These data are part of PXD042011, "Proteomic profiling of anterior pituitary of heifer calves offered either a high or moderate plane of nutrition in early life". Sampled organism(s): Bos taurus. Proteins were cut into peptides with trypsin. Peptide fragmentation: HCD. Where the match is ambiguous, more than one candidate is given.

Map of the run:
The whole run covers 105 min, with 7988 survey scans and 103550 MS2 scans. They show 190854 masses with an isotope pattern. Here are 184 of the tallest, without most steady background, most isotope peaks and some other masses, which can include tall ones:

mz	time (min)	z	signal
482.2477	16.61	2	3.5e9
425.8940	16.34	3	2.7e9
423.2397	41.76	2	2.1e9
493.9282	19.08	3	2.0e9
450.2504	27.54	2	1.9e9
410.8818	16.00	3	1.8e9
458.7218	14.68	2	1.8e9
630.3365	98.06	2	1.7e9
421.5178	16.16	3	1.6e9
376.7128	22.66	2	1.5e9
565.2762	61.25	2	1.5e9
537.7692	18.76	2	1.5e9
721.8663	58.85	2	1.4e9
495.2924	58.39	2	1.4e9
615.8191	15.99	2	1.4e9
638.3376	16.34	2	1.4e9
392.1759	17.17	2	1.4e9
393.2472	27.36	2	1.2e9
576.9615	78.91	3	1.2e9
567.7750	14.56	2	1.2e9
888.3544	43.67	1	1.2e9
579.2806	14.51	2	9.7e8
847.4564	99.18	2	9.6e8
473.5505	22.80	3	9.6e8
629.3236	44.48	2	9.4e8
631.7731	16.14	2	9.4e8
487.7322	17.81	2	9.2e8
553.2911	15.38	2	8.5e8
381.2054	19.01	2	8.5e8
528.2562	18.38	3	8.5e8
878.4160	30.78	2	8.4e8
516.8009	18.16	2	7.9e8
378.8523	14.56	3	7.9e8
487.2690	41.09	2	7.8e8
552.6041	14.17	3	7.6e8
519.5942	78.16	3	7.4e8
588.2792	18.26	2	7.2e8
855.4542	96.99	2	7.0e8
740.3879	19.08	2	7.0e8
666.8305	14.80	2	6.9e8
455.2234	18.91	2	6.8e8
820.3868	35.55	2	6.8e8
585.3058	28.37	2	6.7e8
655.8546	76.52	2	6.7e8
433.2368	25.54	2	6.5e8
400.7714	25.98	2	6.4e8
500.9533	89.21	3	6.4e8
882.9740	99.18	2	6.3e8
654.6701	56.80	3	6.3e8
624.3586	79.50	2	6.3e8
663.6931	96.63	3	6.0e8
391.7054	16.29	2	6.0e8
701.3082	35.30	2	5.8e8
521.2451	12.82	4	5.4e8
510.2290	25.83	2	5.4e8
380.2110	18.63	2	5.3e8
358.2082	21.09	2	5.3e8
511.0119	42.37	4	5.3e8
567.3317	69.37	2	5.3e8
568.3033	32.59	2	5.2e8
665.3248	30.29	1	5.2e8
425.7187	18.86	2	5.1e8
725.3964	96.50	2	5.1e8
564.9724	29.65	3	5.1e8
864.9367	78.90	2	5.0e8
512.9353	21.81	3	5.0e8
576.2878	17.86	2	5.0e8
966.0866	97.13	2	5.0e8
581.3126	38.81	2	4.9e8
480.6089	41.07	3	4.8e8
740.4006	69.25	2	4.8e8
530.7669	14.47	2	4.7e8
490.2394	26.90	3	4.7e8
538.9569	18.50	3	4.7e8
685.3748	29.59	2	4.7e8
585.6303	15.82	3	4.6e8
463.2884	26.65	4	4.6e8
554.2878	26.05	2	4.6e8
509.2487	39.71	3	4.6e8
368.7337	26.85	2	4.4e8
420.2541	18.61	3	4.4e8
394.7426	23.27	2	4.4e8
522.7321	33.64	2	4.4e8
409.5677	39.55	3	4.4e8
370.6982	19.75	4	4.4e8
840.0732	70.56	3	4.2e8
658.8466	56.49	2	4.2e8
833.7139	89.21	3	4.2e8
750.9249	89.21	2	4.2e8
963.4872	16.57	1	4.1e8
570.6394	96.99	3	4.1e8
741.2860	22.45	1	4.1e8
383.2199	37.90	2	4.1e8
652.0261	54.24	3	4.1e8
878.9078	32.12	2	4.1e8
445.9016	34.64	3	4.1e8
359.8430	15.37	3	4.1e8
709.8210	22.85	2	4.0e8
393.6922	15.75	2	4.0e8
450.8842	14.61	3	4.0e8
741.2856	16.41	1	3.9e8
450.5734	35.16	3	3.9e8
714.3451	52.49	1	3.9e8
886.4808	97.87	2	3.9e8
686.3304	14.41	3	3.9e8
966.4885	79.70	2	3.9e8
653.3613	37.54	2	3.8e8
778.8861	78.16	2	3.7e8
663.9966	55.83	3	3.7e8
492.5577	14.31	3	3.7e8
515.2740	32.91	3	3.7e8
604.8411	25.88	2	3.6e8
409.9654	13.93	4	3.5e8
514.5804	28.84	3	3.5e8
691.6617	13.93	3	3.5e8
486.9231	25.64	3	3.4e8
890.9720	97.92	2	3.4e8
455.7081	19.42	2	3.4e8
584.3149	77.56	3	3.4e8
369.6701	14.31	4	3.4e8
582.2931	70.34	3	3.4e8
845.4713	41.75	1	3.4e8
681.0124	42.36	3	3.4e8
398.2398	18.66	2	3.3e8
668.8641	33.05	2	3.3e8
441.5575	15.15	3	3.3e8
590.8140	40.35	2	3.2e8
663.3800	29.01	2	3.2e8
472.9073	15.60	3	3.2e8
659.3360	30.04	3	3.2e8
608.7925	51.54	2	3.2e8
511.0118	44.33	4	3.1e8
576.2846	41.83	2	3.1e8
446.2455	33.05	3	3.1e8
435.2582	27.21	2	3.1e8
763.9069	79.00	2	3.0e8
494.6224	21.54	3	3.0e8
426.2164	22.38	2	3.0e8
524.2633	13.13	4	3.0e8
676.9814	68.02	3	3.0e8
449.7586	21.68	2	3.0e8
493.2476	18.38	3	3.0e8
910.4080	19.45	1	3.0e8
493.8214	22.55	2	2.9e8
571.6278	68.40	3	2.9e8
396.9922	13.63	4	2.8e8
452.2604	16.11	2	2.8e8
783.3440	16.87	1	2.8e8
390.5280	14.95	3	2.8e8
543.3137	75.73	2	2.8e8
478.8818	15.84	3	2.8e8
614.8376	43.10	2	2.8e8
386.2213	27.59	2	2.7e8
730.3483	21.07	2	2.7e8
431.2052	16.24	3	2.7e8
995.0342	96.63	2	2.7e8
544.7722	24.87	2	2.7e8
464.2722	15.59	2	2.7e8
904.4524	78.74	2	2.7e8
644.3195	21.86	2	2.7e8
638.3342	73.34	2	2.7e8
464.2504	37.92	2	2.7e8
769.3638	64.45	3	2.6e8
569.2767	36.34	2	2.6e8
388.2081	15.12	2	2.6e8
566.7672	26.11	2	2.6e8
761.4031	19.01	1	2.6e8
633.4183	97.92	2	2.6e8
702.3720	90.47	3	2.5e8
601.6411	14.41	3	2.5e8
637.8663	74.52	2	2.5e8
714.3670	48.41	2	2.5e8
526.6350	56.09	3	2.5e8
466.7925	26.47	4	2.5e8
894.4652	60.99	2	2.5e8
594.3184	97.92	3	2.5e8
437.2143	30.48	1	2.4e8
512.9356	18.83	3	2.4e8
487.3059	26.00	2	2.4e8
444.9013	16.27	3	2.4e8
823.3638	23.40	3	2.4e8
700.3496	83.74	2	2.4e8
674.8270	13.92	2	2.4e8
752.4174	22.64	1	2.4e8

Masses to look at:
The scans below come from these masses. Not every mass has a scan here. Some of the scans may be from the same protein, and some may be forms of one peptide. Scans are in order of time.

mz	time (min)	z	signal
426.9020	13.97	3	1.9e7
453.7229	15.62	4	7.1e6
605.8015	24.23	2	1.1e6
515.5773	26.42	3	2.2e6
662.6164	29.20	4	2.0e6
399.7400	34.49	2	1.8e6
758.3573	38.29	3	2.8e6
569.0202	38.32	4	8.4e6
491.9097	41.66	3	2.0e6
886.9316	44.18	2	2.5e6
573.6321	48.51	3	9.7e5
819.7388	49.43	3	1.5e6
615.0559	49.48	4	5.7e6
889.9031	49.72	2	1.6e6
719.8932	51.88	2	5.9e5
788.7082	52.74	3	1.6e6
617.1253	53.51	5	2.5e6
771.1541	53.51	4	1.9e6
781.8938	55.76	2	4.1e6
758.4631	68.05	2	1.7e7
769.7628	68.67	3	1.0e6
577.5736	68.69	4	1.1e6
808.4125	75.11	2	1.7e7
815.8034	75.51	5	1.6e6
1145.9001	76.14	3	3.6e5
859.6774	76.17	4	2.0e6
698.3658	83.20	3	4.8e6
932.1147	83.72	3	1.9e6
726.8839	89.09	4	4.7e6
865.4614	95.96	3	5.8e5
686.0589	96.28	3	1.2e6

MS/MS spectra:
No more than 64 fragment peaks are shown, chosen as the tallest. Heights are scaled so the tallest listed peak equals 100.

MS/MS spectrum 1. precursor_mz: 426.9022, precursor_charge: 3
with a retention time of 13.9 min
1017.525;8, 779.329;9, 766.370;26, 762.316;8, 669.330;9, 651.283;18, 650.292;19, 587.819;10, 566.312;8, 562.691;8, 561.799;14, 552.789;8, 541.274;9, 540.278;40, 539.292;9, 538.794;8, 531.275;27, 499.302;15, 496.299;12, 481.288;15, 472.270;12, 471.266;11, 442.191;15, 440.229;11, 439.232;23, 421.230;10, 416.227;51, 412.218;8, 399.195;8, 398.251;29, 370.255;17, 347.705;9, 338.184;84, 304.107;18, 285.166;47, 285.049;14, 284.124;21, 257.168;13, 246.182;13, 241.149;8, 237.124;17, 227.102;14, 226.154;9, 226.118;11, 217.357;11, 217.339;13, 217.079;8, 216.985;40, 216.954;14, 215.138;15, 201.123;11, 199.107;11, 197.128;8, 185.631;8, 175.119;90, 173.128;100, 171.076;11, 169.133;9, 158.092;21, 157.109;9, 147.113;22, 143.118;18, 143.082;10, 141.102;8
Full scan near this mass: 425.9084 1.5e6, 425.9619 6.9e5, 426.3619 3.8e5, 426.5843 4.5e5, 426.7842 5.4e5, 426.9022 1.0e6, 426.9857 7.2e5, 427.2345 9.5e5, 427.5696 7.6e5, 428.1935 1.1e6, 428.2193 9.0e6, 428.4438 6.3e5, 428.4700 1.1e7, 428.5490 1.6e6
Peak labels: 157.109 y1-H2O, 158.092 y1-NH3, 173.128 a2, 175.119 y1, 199.107 int(PE-CO), 201.123 b2, 227.102 int(PE), 257.168 b4^2, 338.184 y2, 412.218 b7-NH3^2, 421.230 precursor-NH3^3, 439.232 y3, 471.266 b8^2, 496.299 b4-NH3, 531.275 y8-NH3^2, 540.278 y4, 552.789 b9^2, 587.819 y9-NH3^2, 669.330 y5, 766.370 y6
Interpretation: SLRRPETTYR [99%]
Source protein: Tenascin (TNC, F1MRZ6)

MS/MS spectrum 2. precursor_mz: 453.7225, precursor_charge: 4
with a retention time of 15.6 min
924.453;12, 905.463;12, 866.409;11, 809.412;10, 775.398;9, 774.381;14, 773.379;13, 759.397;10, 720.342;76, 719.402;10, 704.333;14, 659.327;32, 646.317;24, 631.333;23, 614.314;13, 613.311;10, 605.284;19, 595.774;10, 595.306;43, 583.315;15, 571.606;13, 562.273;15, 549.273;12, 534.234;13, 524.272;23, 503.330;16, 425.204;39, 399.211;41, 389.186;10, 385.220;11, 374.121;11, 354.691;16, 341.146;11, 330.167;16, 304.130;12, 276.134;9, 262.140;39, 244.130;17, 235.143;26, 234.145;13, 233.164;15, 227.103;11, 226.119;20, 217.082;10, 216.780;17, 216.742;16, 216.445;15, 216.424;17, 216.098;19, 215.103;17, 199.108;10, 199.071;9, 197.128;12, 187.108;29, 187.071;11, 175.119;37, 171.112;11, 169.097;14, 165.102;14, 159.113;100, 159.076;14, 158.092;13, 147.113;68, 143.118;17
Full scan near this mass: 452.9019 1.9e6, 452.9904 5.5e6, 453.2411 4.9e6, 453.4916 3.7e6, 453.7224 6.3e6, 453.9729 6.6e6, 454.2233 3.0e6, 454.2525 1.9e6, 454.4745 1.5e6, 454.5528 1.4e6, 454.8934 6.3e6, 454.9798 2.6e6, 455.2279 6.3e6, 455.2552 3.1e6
Peak labels: 147.113 y1, 187.108 a2, 215.103 b2, 244.130 y2-H2O, 262.140 y2, 385.220 int(DLR), 425.204 y3, 524.272 y4, 571.606 y15^3, 595.306 y5
Interpretation: VDLRDHGESAHAVYDK [90%]
Source protein: Tenascin (TNC, F1MRZ6)

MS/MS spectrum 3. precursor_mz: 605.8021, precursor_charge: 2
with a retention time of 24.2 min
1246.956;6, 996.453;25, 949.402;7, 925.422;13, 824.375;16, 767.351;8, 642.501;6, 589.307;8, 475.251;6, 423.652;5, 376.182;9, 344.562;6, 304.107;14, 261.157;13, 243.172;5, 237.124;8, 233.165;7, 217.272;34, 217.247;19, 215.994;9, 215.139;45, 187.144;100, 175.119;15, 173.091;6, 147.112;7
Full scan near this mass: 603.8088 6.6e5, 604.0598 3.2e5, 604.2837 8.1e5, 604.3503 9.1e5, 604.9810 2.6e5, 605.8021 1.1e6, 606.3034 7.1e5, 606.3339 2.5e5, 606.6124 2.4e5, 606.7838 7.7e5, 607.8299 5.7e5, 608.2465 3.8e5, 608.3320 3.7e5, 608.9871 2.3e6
Peak labels: 147.112 y1, 173.091 int(AT), 187.144 a2, 215.139 b2, 261.157 y3, 376.182 y4, 475.251 y5, 589.307 b6-H2O, 767.351 y7, 824.375 y8, 925.422 y9, 996.453 y10
Interpretation: TLATGYEVDGGK [99%]
Source protein: Dmx like 2 (DMXL2, F1MWB8)

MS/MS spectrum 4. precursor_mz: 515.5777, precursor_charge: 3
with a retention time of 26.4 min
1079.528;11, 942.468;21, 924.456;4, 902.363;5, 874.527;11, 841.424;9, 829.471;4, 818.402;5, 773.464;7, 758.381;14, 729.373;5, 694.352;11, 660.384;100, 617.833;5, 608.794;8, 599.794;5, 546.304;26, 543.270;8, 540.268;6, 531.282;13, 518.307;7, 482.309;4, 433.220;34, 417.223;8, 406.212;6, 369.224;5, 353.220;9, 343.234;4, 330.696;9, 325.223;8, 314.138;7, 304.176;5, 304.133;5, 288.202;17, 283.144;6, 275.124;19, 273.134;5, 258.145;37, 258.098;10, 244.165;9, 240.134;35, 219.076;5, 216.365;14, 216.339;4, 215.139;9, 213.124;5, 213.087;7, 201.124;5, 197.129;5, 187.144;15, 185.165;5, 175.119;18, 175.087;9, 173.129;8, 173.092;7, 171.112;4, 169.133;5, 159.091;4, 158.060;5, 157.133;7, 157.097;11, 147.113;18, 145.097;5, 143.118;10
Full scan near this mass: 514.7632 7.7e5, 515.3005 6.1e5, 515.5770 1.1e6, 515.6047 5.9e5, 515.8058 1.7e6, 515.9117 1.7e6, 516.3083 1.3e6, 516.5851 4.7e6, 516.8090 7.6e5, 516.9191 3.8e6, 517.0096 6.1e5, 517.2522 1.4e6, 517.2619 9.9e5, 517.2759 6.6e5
Peak labels: 147.113 y1, 304.176 b2, 406.212 y3, 433.220 b3, 518.307 a4, 543.270 y4, 546.304 b4, 758.381 b6, 902.363 y7
Interpretation: RFEIPDEDHC[Carbamidomethyl]VK [99%]
Source protein: phosphoinositide 5-phosphatase (OCRL, A0AAA9U0Y4)

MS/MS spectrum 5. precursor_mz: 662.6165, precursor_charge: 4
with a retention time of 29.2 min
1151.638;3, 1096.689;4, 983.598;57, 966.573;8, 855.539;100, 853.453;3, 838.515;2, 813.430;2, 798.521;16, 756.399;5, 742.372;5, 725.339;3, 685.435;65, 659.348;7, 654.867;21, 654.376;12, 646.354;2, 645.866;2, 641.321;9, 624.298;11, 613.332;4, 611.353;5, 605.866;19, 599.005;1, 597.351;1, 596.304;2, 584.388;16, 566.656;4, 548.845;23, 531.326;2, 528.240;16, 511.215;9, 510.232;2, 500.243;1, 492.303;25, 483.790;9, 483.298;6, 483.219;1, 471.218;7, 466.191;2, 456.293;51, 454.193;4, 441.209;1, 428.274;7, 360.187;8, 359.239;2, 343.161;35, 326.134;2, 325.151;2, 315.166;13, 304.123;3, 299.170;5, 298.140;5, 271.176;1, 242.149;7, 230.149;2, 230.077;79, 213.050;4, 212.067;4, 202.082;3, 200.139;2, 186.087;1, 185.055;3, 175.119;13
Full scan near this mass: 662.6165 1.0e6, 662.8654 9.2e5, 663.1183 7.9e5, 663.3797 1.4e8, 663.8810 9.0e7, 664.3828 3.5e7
Peak labels: 175.119 y1, 566.656 b15^3, 599.005 b16^3, 659.348 y6, 756.399 y7, 813.430 y15^2, 853.453 y8
Interpretation: KISLQNQPIGVHREPPPPPSSVNR [90%]
Source protein: phosphoinositide 5-phosphatase (OCRL, A0AAA9U0Y4)

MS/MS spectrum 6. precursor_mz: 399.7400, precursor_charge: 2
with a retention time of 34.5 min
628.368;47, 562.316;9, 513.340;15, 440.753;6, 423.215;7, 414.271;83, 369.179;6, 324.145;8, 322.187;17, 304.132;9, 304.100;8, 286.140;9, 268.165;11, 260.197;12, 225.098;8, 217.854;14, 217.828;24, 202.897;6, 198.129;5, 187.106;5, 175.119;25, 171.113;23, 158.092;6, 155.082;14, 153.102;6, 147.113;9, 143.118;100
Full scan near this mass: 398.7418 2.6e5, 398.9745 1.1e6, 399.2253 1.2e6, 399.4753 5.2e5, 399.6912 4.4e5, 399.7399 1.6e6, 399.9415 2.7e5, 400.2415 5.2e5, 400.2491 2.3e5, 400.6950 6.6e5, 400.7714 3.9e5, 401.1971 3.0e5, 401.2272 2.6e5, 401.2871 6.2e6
Peak labels: 143.118 a2, 147.113 y1, 153.102 b2-H2O, 155.082 int(PG), 171.113 b2, 260.197 y2, 268.165 int(PGL), 286.140 b3, 369.179 int(DVPG), 414.271 y4, 513.340 y5, 628.368 y6
Interpretation: AVDVPGLK [99%]
Source protein: Tenascin (TNC, F1MRZ6)

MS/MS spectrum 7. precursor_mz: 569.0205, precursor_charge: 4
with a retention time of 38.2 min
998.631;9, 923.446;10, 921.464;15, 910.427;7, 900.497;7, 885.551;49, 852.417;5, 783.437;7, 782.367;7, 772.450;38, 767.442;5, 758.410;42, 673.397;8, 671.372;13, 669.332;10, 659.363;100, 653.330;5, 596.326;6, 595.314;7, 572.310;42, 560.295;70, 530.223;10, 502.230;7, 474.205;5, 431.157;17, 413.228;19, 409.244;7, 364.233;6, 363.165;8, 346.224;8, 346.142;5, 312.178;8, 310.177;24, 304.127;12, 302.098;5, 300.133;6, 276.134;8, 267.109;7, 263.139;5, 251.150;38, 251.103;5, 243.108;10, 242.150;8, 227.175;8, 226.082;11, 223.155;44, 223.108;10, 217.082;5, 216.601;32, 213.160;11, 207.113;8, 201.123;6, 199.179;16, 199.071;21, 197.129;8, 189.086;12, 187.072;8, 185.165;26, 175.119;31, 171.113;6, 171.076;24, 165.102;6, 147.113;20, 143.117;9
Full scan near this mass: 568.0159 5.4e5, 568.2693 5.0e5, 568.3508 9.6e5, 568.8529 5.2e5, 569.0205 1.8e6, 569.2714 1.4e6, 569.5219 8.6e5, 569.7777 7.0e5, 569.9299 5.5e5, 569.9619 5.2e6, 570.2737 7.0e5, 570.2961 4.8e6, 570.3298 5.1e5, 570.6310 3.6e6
Peak labels: 175.119 y1, 189.086 a2, 199.071 b2-H2O, 207.113 y3^2, 217.082 b2, 302.098 int(DGE), 312.178 y2, 346.142 b3-H2O, 363.165 int(SFQ), 413.228 y3, 474.205 b4-H2O, 560.295 y4, 659.363 y5, 772.450 y6, 900.497 y7
Interpretation: ESFQEHTVDGENQIVFTHR [99%]
Source protein: Tenascin (TNC, F1MRZ6)

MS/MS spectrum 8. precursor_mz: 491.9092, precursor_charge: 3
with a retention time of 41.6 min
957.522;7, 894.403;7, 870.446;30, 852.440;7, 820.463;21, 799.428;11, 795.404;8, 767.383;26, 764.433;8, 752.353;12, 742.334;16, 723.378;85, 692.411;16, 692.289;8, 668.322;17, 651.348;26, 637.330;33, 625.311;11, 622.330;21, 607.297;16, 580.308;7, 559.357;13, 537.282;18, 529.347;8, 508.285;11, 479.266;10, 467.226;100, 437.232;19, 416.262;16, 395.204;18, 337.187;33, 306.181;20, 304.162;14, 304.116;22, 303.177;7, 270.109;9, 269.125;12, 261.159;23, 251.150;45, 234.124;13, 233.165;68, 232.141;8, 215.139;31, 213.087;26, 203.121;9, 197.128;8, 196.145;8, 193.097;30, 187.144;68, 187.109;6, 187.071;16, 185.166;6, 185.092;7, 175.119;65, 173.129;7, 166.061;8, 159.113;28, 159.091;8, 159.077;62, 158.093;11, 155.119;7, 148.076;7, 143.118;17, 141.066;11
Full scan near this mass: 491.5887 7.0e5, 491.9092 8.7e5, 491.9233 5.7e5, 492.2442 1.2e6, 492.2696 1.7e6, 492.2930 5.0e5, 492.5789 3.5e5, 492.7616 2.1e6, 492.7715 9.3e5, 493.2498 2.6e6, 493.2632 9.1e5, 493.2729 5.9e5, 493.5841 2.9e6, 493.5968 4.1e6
Peak labels: 158.093 y1-NH3, 159.091 W immonium, 175.119 y1, 251.150 b2, 270.109 int(PDG), 304.162 y2, 437.232 b3, 467.226 y3, 580.308 y4, 607.297 b5-H2O, 625.311 b5, 637.330 y5, 752.353 y6, 894.403 b8
Interpretation: LHWTSPDGIYER [99%]
Source protein: Tenascin (TNC, F1MRZ6)

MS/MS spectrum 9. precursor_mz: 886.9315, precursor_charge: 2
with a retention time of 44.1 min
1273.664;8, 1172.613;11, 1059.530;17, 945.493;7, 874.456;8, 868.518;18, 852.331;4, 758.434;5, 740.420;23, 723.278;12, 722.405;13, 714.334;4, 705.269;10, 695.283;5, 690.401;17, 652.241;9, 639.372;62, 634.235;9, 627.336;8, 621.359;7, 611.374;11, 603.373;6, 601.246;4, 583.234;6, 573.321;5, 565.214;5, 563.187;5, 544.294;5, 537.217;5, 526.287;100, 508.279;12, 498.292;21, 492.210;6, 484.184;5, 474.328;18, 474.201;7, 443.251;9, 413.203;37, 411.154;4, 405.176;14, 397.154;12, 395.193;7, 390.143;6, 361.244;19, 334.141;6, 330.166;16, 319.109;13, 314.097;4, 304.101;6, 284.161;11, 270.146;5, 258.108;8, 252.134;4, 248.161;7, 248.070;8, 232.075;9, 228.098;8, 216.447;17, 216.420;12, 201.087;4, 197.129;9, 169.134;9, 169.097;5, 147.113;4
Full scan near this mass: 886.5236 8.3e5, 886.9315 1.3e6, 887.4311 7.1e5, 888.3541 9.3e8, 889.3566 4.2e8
Peak labels: 147.113 y1, 314.097 b3-H2O, 411.154 b4-H2O, 573.321 y5, 583.234 b6-H2O, 601.246 b6, 714.334 b7, 874.456 y8, 945.493 y9, 1059.530 y10, 1172.613 y11, 1273.664 y12
Interpretation: ESDPATINAATELDTPK [90%]
Source protein: Tenascin (TNC, F1MRZ6)

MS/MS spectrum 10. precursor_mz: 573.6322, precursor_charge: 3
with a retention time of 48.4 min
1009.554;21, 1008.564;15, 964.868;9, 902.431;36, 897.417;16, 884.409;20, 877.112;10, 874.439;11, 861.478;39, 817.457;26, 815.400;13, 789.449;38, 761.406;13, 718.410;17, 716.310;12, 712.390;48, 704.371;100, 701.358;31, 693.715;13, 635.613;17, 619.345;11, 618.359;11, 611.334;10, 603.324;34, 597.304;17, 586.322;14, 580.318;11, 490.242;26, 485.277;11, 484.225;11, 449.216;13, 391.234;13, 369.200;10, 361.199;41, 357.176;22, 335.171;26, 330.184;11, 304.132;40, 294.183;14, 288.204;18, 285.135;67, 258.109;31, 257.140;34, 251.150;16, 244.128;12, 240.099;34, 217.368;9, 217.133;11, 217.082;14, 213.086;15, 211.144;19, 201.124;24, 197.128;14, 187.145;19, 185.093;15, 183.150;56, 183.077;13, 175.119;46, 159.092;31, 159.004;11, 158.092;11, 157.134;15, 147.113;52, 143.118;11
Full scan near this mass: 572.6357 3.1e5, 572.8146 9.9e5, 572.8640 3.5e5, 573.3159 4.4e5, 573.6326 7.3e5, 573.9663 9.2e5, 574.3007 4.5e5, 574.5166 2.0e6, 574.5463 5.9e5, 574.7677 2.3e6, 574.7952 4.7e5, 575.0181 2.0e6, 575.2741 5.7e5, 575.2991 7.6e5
Peak labels: 158.092 y1-NH3, 159.092 W immonium, 175.119 y1, 361.199 y2, 485.277 b4, 490.242 y3, 603.324 y4, 701.358 b6, 704.371 y5, 815.400 b7, 817.457 y6, 874.439 a8, 902.431 b8
Interpretation: RISQTDNSITLEWR [99%]
Source protein: Tenascin (TNC, F1MRZ6)

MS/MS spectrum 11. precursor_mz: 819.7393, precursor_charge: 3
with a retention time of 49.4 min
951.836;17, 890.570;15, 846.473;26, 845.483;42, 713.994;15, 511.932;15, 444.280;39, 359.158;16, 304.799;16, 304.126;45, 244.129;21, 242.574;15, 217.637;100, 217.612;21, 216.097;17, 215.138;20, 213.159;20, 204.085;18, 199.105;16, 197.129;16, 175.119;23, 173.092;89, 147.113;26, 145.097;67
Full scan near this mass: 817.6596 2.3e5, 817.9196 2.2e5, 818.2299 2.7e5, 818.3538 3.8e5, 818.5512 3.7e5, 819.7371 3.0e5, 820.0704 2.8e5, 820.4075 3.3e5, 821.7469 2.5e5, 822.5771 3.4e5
Peak labels: 145.097 a2, 147.113 y1, 173.092 b2, 244.129 b3, 359.158 b4, 444.280 y4, 845.483 y7
Interpretation: TAADC[Carbamidomethyl]GAVQHC[Carbamidomethyl]LQTVWSKPTVK [90%]
Source protein: Prosaposin (PSAP, P26779)

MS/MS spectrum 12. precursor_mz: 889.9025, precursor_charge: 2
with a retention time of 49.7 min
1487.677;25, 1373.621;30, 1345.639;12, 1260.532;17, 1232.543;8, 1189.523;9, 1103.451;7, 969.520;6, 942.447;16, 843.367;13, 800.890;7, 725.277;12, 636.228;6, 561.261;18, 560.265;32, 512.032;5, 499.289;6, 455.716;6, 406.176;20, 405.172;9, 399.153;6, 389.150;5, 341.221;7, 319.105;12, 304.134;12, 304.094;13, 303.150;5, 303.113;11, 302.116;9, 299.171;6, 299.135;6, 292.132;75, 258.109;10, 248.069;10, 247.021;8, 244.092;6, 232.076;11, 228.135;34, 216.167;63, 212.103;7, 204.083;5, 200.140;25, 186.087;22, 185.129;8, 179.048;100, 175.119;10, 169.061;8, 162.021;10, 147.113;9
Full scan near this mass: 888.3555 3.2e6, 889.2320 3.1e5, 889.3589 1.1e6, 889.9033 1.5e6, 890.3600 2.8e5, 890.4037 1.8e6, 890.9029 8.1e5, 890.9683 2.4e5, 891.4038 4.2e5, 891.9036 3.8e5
Peak labels: 169.061 b2-NH3, 179.048 y1, 185.129 int(AL), 186.087 b2, 200.140 int(LN-CO), 228.135 int(LN), 248.069 int(C[Carbamidomethyl]S), 292.132 y2, 299.171 int(ALN), 319.105 int(C[Carbamidomethyl]SA), 341.221 int(LNL), 389.150 y3-NH3, 406.176 y3, 560.265 b5, 800.890 b15^2, 843.367 b8, 942.447 b9, 1189.523 b11, 1232.543 a12, 1260.532 b12, 1345.639 a13, 1373.621 b13, 1487.677 b14
Interpretation: GQMSRPGEVC[Carbamidomethyl]SALNLC[Carbamidomethyl] [99%]
Source protein: a variant or close relative of Prosaposin (PSAP, P26779)

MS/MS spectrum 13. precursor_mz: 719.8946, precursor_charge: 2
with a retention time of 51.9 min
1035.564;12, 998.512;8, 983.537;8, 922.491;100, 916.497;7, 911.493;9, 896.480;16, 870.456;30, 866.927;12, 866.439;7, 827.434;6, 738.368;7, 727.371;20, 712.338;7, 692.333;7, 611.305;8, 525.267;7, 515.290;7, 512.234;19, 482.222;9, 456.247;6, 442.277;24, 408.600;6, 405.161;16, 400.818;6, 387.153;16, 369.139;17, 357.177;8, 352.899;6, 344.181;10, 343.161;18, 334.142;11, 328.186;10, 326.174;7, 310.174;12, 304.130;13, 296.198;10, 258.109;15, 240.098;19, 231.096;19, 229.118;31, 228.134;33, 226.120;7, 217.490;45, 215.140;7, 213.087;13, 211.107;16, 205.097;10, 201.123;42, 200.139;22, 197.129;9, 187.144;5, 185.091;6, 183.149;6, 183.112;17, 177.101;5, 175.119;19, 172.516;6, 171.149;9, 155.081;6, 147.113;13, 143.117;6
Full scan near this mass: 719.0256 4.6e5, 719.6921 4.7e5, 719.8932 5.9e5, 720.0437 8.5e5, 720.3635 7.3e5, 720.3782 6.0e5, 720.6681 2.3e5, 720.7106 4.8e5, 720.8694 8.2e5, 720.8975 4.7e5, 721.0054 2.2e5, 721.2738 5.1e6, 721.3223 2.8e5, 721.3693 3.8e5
Peak labels: 175.119 y1, 200.139 a2, 211.107 b2-NH3, 228.134 b2, 343.161 b3, 456.247 b4, 870.456 y7, 983.537 y8
Interpretation: VQDIIPINSHFR [90%]
Source protein: phosphoinositide 5-phosphatase (OCRL, A0AAA9U0Y4)

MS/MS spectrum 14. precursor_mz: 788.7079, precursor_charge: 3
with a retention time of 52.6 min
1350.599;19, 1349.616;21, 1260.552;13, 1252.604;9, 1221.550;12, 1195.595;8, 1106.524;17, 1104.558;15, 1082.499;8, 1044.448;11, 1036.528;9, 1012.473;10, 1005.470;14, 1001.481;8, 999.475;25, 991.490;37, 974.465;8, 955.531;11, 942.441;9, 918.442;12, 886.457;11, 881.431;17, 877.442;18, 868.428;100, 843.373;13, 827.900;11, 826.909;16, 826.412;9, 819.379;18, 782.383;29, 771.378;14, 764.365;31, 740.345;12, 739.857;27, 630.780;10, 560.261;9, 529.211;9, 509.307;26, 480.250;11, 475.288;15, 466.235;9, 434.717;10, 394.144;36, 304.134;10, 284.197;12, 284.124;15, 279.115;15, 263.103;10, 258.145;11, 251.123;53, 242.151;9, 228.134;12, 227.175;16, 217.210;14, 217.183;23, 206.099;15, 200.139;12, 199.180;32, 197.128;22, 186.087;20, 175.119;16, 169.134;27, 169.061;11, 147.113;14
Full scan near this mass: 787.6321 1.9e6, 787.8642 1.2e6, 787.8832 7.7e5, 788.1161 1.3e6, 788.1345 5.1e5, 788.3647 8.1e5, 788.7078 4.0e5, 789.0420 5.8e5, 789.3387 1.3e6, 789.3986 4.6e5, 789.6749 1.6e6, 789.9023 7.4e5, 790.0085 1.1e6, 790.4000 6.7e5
Against scan 12, the neutral mass is about 585.31 Da heavier. The peaks in common include scan 12's b2, b5, b8, b9 and b12. Moved by the same mass: scan 12's y1 to 764.365 (y6 here), y2 to 877.442 (y7 here), y3 to 991.490 (y8 here).
Peak labels: 147.113 y1, 169.061 b2-NH3, 186.087 b2, 258.145 y2-NH3, 284.124 int(PGE), 475.288 y4, 560.261 b5, 630.780 b12^2, 764.365 y6, 843.373 b8, 877.442 y7, 942.441 b9, 974.465 y8-NH3, 991.490 y8, 1104.558 y9, 1260.552 b12
Interpretation: GQMSRPGEVC[Carbamidomethyl]SALNLC[Carbamidomethyl]ESLQK [99%]
Source protein: a variant or close relative of Prosaposin (PSAP, P26779)
Apparently also in the isolation window: MFDYTDDPEGPVMPGSHSVER, charge 3, m/z 789.34; its peaks: 175.119 y1, 279.115 b2, 394.144 b3, 771.378 y7, 868.428 y8, 1195.595 y11, 1252.604 y12

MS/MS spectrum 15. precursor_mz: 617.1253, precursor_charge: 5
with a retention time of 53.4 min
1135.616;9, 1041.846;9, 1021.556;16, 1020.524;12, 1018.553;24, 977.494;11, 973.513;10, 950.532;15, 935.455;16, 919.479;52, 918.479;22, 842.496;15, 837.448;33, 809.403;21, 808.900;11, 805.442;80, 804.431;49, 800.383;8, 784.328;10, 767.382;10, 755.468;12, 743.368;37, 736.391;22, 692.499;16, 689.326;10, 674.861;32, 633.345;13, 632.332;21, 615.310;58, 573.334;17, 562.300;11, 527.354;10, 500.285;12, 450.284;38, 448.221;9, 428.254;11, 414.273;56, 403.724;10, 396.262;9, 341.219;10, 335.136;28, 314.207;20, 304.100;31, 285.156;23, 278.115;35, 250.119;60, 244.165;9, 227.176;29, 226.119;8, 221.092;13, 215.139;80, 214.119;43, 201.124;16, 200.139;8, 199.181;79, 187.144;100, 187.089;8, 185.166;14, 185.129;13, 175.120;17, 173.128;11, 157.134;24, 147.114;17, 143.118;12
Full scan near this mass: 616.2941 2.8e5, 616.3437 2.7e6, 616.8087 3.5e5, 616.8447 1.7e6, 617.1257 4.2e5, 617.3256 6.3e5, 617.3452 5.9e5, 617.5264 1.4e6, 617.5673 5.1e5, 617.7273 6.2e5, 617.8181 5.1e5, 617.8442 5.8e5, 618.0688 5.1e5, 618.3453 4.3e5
Peak labels: 147.114 y1, 396.262 y4-H2O, 414.273 y4, 500.285 b4, 527.354 y5, 615.310 b5, 674.861 y13^2, 743.368 b6, 755.468 y7, 767.382 b13^2, 808.900 b14-H2O^2, 809.403 b22^3, 842.496 y8
Interpretation: IRETDQPQEVHSLTVPGSQHSVEIPGLK [90%]
Source protein: Tenascin (TNC, F1MRZ6)

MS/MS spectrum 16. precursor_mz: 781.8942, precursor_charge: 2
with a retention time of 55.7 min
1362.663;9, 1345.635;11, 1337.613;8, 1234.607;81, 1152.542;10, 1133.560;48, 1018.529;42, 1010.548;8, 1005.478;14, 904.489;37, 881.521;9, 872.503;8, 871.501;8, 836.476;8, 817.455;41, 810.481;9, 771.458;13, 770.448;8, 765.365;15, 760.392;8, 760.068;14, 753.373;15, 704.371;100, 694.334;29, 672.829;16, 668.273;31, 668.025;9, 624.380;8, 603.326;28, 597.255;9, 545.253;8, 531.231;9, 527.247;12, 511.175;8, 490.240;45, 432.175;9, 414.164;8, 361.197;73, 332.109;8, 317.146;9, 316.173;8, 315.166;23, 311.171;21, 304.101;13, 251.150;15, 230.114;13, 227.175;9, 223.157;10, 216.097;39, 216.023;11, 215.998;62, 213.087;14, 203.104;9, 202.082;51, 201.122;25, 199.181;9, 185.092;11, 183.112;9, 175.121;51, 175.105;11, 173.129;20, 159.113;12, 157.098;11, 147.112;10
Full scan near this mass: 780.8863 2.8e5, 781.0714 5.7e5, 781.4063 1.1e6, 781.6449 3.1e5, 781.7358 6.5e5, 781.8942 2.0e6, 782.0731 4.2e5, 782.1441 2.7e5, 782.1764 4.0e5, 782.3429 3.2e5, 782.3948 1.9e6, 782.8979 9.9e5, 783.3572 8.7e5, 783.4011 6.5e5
Against scan 10, the neutral mass is about 156.10 Da lighter. The peaks in common include that scan's y1, y2, y3, y4, y5 and y6. Shifted by that mass: that scan's b6 to 545.253 (b5 here).
Peak labels: 173.129 a2, 175.121 y1, 183.112 b2-H2O, 201.122 b2, 202.082 int(NS), 216.097 int(SQ), 230.114 int(QT), 311.171 b3-H2O, 315.166 int(NSI), 317.146 int(SQT), 361.197 y2, 432.175 int(SQTD), 490.240 y3, 527.247 b5-H2O, 545.253 b5, 603.326 y4, 672.829 y11-H2O^2, 704.371 y5, 817.455 y6, 904.489 y7, 1018.529 y8, 1133.560 y9, 1234.607 y10, 1345.635 y11-NH3, 1362.663 y11
Interpretation: ISQTDNSITLEWR [99%]
Source protein: Tenascin (TNC, F1MRZ6)

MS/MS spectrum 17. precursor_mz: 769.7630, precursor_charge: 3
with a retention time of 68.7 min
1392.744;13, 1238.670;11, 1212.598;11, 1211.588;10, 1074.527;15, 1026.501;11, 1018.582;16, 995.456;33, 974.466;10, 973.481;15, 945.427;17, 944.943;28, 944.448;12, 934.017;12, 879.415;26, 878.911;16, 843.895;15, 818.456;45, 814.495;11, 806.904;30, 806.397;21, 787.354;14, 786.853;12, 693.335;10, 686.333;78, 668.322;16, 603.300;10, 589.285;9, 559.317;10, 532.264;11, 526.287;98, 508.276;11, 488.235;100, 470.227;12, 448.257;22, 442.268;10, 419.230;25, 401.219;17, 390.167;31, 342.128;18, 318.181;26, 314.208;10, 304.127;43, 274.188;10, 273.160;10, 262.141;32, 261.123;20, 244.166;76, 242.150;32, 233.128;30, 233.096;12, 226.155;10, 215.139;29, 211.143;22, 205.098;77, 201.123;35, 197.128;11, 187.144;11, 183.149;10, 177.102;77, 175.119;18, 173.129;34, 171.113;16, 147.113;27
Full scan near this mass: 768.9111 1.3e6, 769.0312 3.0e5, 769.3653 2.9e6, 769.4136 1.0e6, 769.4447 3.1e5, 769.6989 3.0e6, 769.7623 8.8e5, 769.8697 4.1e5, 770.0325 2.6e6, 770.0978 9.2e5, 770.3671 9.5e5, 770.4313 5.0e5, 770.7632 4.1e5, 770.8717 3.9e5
Peak labels: 147.113 y1, 173.129 a2, 201.123 b2, 226.155 y2-H2O, 244.166 y2, 314.208 b3, 442.268 b4, 818.456 y15^2
Interpretation: SLLQMVPLDEGASERPLKVPK [90%]
Source protein: phosphoinositide 5-phosphatase (OCRL, A0AAA9U0Y4)
Apparently also in the isolation window: GFITMALNSC[Carbamidomethyl]HTSSLPTPEDK, charge 3, m/z 769.36; its peaks: 205.098 b2, 262.141 y2, 318.181 b3, 419.230 b4, 488.235 y4, 589.285 y5, 686.333 y6, 973.481 y9, 1074.527 y10, 1211.588 y11

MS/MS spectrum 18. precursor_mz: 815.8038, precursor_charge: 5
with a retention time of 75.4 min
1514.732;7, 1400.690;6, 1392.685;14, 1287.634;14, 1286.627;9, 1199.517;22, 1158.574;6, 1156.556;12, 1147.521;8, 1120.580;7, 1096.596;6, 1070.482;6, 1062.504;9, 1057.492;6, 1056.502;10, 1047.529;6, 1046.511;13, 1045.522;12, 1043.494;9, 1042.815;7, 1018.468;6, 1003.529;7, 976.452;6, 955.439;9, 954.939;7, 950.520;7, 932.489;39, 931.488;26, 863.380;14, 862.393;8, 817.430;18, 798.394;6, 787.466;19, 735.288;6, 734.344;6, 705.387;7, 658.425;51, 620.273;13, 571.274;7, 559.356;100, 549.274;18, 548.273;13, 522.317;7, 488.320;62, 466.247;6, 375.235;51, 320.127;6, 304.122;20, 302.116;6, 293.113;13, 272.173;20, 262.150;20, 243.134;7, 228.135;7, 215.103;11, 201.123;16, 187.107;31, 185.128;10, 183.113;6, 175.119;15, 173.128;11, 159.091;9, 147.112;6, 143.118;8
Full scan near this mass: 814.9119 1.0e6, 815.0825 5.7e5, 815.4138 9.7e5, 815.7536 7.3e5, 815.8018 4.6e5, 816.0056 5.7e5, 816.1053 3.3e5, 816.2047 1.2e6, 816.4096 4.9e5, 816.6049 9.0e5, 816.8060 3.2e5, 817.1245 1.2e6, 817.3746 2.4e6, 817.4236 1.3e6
Peak labels: 173.128 int(SI-CO), 175.119 y1, 183.113 int(SI-H2O), 185.128 int(AL), 187.107 a2, 201.123 int(SI), 215.103 b2, 228.135 int(NL), 262.150 y2, 293.113 int(EY), 375.235 y3, 488.320 y4, 559.356 y5, 658.425 y6, 735.288 int(PDTEYE), 787.466 y7, 950.520 y8, 1045.522 y27^3, 1056.502 b10, 1070.482 b19-H2O^2, 1287.634 y34^3
Interpretation: DVPGDRTSIDLTHEENQYSIGNLKPDTEYEVALISR [90%]
Source protein: Tenascin (TNC, F1MRZ6)

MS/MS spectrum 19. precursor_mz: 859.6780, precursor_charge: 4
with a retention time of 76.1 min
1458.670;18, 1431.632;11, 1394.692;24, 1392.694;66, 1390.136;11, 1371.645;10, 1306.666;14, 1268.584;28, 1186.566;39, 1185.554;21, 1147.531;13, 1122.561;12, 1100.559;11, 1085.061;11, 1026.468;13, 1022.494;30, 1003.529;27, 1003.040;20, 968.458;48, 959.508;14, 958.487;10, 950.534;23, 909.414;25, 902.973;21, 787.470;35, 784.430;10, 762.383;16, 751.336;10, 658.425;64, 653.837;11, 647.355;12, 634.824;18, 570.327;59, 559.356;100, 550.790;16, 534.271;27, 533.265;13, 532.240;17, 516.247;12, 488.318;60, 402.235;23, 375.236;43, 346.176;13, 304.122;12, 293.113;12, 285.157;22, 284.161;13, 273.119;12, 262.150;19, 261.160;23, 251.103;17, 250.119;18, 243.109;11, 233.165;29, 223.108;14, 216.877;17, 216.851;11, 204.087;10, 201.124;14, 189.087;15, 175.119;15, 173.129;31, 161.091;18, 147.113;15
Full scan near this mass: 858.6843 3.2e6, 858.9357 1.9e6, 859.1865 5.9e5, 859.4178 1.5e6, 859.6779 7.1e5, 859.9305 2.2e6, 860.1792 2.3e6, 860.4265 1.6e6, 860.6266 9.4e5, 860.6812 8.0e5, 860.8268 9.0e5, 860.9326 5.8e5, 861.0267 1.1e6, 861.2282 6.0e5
Relative to scan 18, the neutral mass is about 639.30 Da lighter. Shared peaks include that scan's y1, y2, y3, y4, y5, y6, y7 and y8.
Peak labels: 161.091 a2, 173.129 int(SI-CO), 175.119 y1, 189.087 b2, 201.124 int(SI), 223.108 int(YS-CO), 243.109 int(NQ), 251.103 int(YS), 262.150 y2, 284.161 b3-H2O, 285.157 int(IGN), 293.113 int(EY), 375.236 y3, 488.318 y4, 559.356 y5, 658.425 y6, 751.336 b13-NH3^2, 787.470 y7, 902.973 y16^2, 950.534 y8, 959.508 y17^2, 1003.040 y18^2, 1022.494 b18^2, 1026.468 b9, 1268.584 b11, 1392.694 y12, 1394.692 y24-NH3^2, 1431.632 b12
Interpretation: TSIDLTHEENQYSIGNLKPDTEYEVALISR [99%]
Source protein: Tenascin (TNC, F1MRZ6)
Apparently also in the isolation window: LFSNAYLM[Oxidation]DLGGC[Carbamidomethyl]IK, charge 2, m/z 859.42; its peaks: 147.113 y1, 261.160 b2, 534.271 y5, 647.355 y6, 762.383 y7, 909.414 y8

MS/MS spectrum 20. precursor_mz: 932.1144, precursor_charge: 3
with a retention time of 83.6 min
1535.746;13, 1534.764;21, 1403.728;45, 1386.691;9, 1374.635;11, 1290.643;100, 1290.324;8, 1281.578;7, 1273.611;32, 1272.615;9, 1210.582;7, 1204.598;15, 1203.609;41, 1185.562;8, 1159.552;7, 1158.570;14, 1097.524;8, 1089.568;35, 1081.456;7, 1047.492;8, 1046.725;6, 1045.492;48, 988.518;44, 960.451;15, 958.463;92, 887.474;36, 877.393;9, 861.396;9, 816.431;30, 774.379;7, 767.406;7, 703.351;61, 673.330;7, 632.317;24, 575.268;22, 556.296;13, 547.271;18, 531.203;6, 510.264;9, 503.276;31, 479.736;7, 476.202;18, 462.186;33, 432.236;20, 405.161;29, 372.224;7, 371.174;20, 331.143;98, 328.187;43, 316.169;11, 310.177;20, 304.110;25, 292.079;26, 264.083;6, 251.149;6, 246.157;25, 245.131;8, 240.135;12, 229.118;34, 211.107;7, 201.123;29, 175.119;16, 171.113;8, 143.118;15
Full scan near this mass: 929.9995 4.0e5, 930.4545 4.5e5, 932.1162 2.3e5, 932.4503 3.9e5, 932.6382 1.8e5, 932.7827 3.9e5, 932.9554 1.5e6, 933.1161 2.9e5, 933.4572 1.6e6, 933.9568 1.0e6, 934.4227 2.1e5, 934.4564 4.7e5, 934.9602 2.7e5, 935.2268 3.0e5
Peak labels: 175.119 y1, 201.123 a2, 211.107 b2-H2O, 229.118 b2, 246.157 y2, 310.177 b3-H2O, 328.187 b3, 405.161 int(DTTS), 479.736 y8^2, 510.264 y4, 556.296 b5, 673.330 y5, 774.379 y6, 958.463 y8, 1045.492 y9, 1158.570 y10, 1273.611 y11, 1374.635 y12
Interpretation: EVVLDPDTTSYSLTDLSPSTYYTAR [99%]
Source protein: Tenascin (TNC, F1MRZ6)
Apparently also in the isolation window: AVC[Carbamidomethyl]MLSNTTAIAEAWAR, charge 2, m/z 932.96; its peaks: 171.113 b2, 331.143 b3, 432.236 y3, 462.186 b4, 503.276 y4, 575.268 b5, 632.317 y5, 703.351 y6, 816.431 y7, 877.393 b8, 887.474 y8, 988.518 y9, 1089.568 y10, 1203.609 y11, 1290.643 y12, 1403.728 y13, 1534.764 y14

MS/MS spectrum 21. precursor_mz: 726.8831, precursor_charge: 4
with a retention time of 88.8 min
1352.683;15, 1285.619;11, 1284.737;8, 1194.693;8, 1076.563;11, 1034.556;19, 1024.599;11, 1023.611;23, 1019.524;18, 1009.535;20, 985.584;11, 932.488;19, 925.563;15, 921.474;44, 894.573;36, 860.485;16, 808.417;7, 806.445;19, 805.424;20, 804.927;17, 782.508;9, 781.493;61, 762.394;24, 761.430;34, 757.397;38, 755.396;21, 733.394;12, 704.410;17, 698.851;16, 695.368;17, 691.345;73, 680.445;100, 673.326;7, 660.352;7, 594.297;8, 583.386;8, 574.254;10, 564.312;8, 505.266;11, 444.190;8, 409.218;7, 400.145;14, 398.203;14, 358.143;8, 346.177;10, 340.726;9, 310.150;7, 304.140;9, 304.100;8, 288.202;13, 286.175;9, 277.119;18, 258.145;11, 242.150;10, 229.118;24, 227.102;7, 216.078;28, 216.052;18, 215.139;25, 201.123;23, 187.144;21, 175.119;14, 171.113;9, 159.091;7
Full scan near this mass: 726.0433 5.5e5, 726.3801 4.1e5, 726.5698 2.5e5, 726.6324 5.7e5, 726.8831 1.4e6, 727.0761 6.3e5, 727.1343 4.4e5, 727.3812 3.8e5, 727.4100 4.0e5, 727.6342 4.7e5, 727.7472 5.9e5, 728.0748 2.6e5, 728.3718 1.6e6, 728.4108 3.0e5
Peak labels: 310.150 b3, 346.177 y6^2, 594.297 y5, 673.326 y6-H2O, 691.345 y6, 698.851 b13^2, 755.396 b14^2, 762.394 y7, 804.927 b15^2, 805.424 b15^2+i, 932.488 y9, 1019.524 y10
Interpretation: TAHISGLRPSNDFIVYLSGLAPSMQTK selected as M+1 [90%]
Source protein: Tenascin (TNC, F1MRZ6)

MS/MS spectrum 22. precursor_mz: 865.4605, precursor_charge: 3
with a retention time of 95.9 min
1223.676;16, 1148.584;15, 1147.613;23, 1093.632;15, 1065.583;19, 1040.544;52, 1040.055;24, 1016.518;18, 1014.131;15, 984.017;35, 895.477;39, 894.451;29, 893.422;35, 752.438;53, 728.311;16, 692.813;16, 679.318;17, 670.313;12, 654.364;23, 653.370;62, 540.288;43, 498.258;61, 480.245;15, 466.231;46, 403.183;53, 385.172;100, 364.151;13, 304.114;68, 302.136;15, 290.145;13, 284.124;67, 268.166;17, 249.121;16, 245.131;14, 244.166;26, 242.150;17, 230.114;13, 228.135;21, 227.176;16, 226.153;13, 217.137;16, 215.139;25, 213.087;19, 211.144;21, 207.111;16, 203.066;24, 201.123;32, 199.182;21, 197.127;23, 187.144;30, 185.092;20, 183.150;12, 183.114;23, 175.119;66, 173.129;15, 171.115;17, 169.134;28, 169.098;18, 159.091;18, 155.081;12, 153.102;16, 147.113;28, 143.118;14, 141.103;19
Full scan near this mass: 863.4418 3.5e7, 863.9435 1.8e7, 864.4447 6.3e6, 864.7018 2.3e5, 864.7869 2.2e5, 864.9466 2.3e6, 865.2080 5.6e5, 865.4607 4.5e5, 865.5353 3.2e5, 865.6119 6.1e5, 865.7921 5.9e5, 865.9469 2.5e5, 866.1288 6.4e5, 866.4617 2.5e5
Peak labels: 175.119 y1, 203.066 b2, 284.124 b3-H2O, 290.145 y2, 302.136 b3, 385.172 b4-H2O, 403.183 b4, 498.258 b5-H2O, 540.288 y4, 653.370 y5, 752.438 y6, 1040.055 y18^2, 1093.632 y9
Interpretation: DSVTILNSGEDKIEDILVLHLDR [90%]
Source protein: phosphoinositide 5-phosphatase (OCRL, A0AAA9U0Y4)

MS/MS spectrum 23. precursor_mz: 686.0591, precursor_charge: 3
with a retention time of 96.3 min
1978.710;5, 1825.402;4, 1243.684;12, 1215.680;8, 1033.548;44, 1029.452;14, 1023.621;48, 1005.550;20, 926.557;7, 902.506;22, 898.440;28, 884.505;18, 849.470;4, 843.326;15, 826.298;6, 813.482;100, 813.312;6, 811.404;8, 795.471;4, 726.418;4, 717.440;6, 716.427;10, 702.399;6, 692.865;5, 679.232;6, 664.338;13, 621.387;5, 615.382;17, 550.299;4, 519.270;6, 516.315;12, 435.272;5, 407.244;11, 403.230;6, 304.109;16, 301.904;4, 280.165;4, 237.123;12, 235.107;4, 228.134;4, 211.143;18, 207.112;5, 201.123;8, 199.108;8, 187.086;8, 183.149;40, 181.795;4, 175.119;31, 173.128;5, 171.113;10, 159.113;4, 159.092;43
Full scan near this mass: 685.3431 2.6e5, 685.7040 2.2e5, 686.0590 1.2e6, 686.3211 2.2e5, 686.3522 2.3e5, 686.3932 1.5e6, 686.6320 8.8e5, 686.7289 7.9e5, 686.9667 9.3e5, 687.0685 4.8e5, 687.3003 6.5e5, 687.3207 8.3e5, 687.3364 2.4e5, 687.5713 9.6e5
Peak labels: 171.113 int(PT-CO), 173.128 int(IS-CO), 175.119 y1, 183.149 int(PI-CO), 199.108 int(PT), 201.123 int(IS), 207.112 int(YA-CO), 211.143 int(PI), 235.107 int(YA), 237.123 a2, 403.230 y3, 407.244 y7^2, 516.315 y4, 615.382 y5, 702.399 b6, 716.427 y6, 795.471 y7-H2O, 813.482 y7, 884.505 b8-H2O, 902.506 b8, 926.557 y8, 1005.550 a9, 1023.621 y9, 1033.548 b9, 1243.684 b11
Interpretation: TYARPIISMPLPTVLLDR [99%]
Source protein: Dmx like 2 (DMXL2, F1MWB8)
Apparently also in the isolation window: QHEDGEFWMSFNDFLR, charge 3, m/z 686.63; its peaks: 435.272 y3, 550.299 y4, 664.338 y5, 811.404 y6, 843.326 b7, 898.440 y7

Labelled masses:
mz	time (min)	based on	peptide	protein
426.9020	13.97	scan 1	SLRRPETTYR	TNC
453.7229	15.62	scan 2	VDLRDHGESAHAVYDK	TNC
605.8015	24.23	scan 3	TLATGYEVDGGK	DMXL2
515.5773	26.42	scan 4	RFEIPDEDHC[Carbamidomethyl]VK	OCRL
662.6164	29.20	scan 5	KISLQNQPIGVHREPPPPPSSVNR	OCRL
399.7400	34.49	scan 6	AVDVPGLK	TNC
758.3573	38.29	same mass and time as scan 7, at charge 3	ESFQEHTVDGENQIVFTHR	TNC
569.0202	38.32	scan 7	ESFQEHTVDGENQIVFTHR	TNC
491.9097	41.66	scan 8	LHWTSPDGIYER	TNC
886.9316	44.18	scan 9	ESDPATINAATELDTPK	TNC
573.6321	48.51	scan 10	RISQTDNSITLEWR	TNC
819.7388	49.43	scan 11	TAADC[Carbamidomethyl]GAVQHC[Carbamidomethyl]LQTVWSKPTVK	PSAP
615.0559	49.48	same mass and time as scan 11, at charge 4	TAADC[Carbamidomethyl]GAVQHC[Carbamidomethyl]LQTVWSKPTVK	PSAP
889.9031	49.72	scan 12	GQMSRPGEVC[Carbamidomethyl]SALNLC[Carbamidomethyl]	a variant or close relative of PSAP
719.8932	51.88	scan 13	VQDIIPINSHFR	OCRL
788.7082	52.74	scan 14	GQMSRPGEVC[Carbamidomethyl]SALNLC[Carbamidomethyl]ESLQK	a variant or close relative of PSAP
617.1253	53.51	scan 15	IRETDQPQEVHSLTVPGSQHSVEIPGLK	TNC
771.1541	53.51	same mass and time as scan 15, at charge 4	IRETDQPQEVHSLTVPGSQHSVEIPGLK	TNC
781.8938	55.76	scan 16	ISQTDNSITLEWR	TNC
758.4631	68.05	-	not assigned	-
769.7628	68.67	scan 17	SLLQMVPLDEGASERPLKVPK	OCRL
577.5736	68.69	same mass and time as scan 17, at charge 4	SLLQMVPLDEGASERPLKVPK	OCRL
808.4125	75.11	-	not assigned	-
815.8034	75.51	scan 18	DVPGDRTSIDLTHEENQYSIGNLKPDTEYEVALISR	TNC
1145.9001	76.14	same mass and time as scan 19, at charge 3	TSIDLTHEENQYSIGNLKPDTEYEVALISR	TNC
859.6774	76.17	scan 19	TSIDLTHEENQYSIGNLKPDTEYEVALISR	TNC
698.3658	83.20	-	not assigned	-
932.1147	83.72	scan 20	EVVLDPDTTSYSLTDLSPSTYYTAR	TNC
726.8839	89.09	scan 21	TAHISGLRPSNDFIVYLSGLAPSMQTK selected as M+1	TNC
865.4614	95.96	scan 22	DSVTILNSGEDKIEDILVLHLDR	OCRL
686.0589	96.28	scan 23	TYARPIISMPLPTVLLDR	DMXL2

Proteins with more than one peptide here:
- Scans 1, 2, 6, 7, 8, 9, 10, 15, 16, 18, 19, 20 and 21: 13 peptides of Tenascin (TNC, F1MRZ6). These scans cover residues 85-103, 760-769, 841-876, 901-914, 973-989, 1128-1135, 1274-1285, 1290-1317, 1492-1518, 2113-2137 and 2257-2272 of its 2384 residues.
- Scans 3 and 23: 2 peptides of Dmx like 2 (DMXL2, F1MWB8). These scans cover residues 476-493 and 2056-2067 of its 3057 residues.
- Scans 4, 5, 13, 17 and 22: 5 peptides of phosphoinositide 5-phosphatase (OCRL, A0AAA9U0Y4). These scans cover residues 52-63, 95-106, 163-186, 641-663 and 708-728 of its 893 residues.
- Scans 11, 12 and 14: 3 peptides of Prosaposin (PSAP, P26779) or of its close relatives.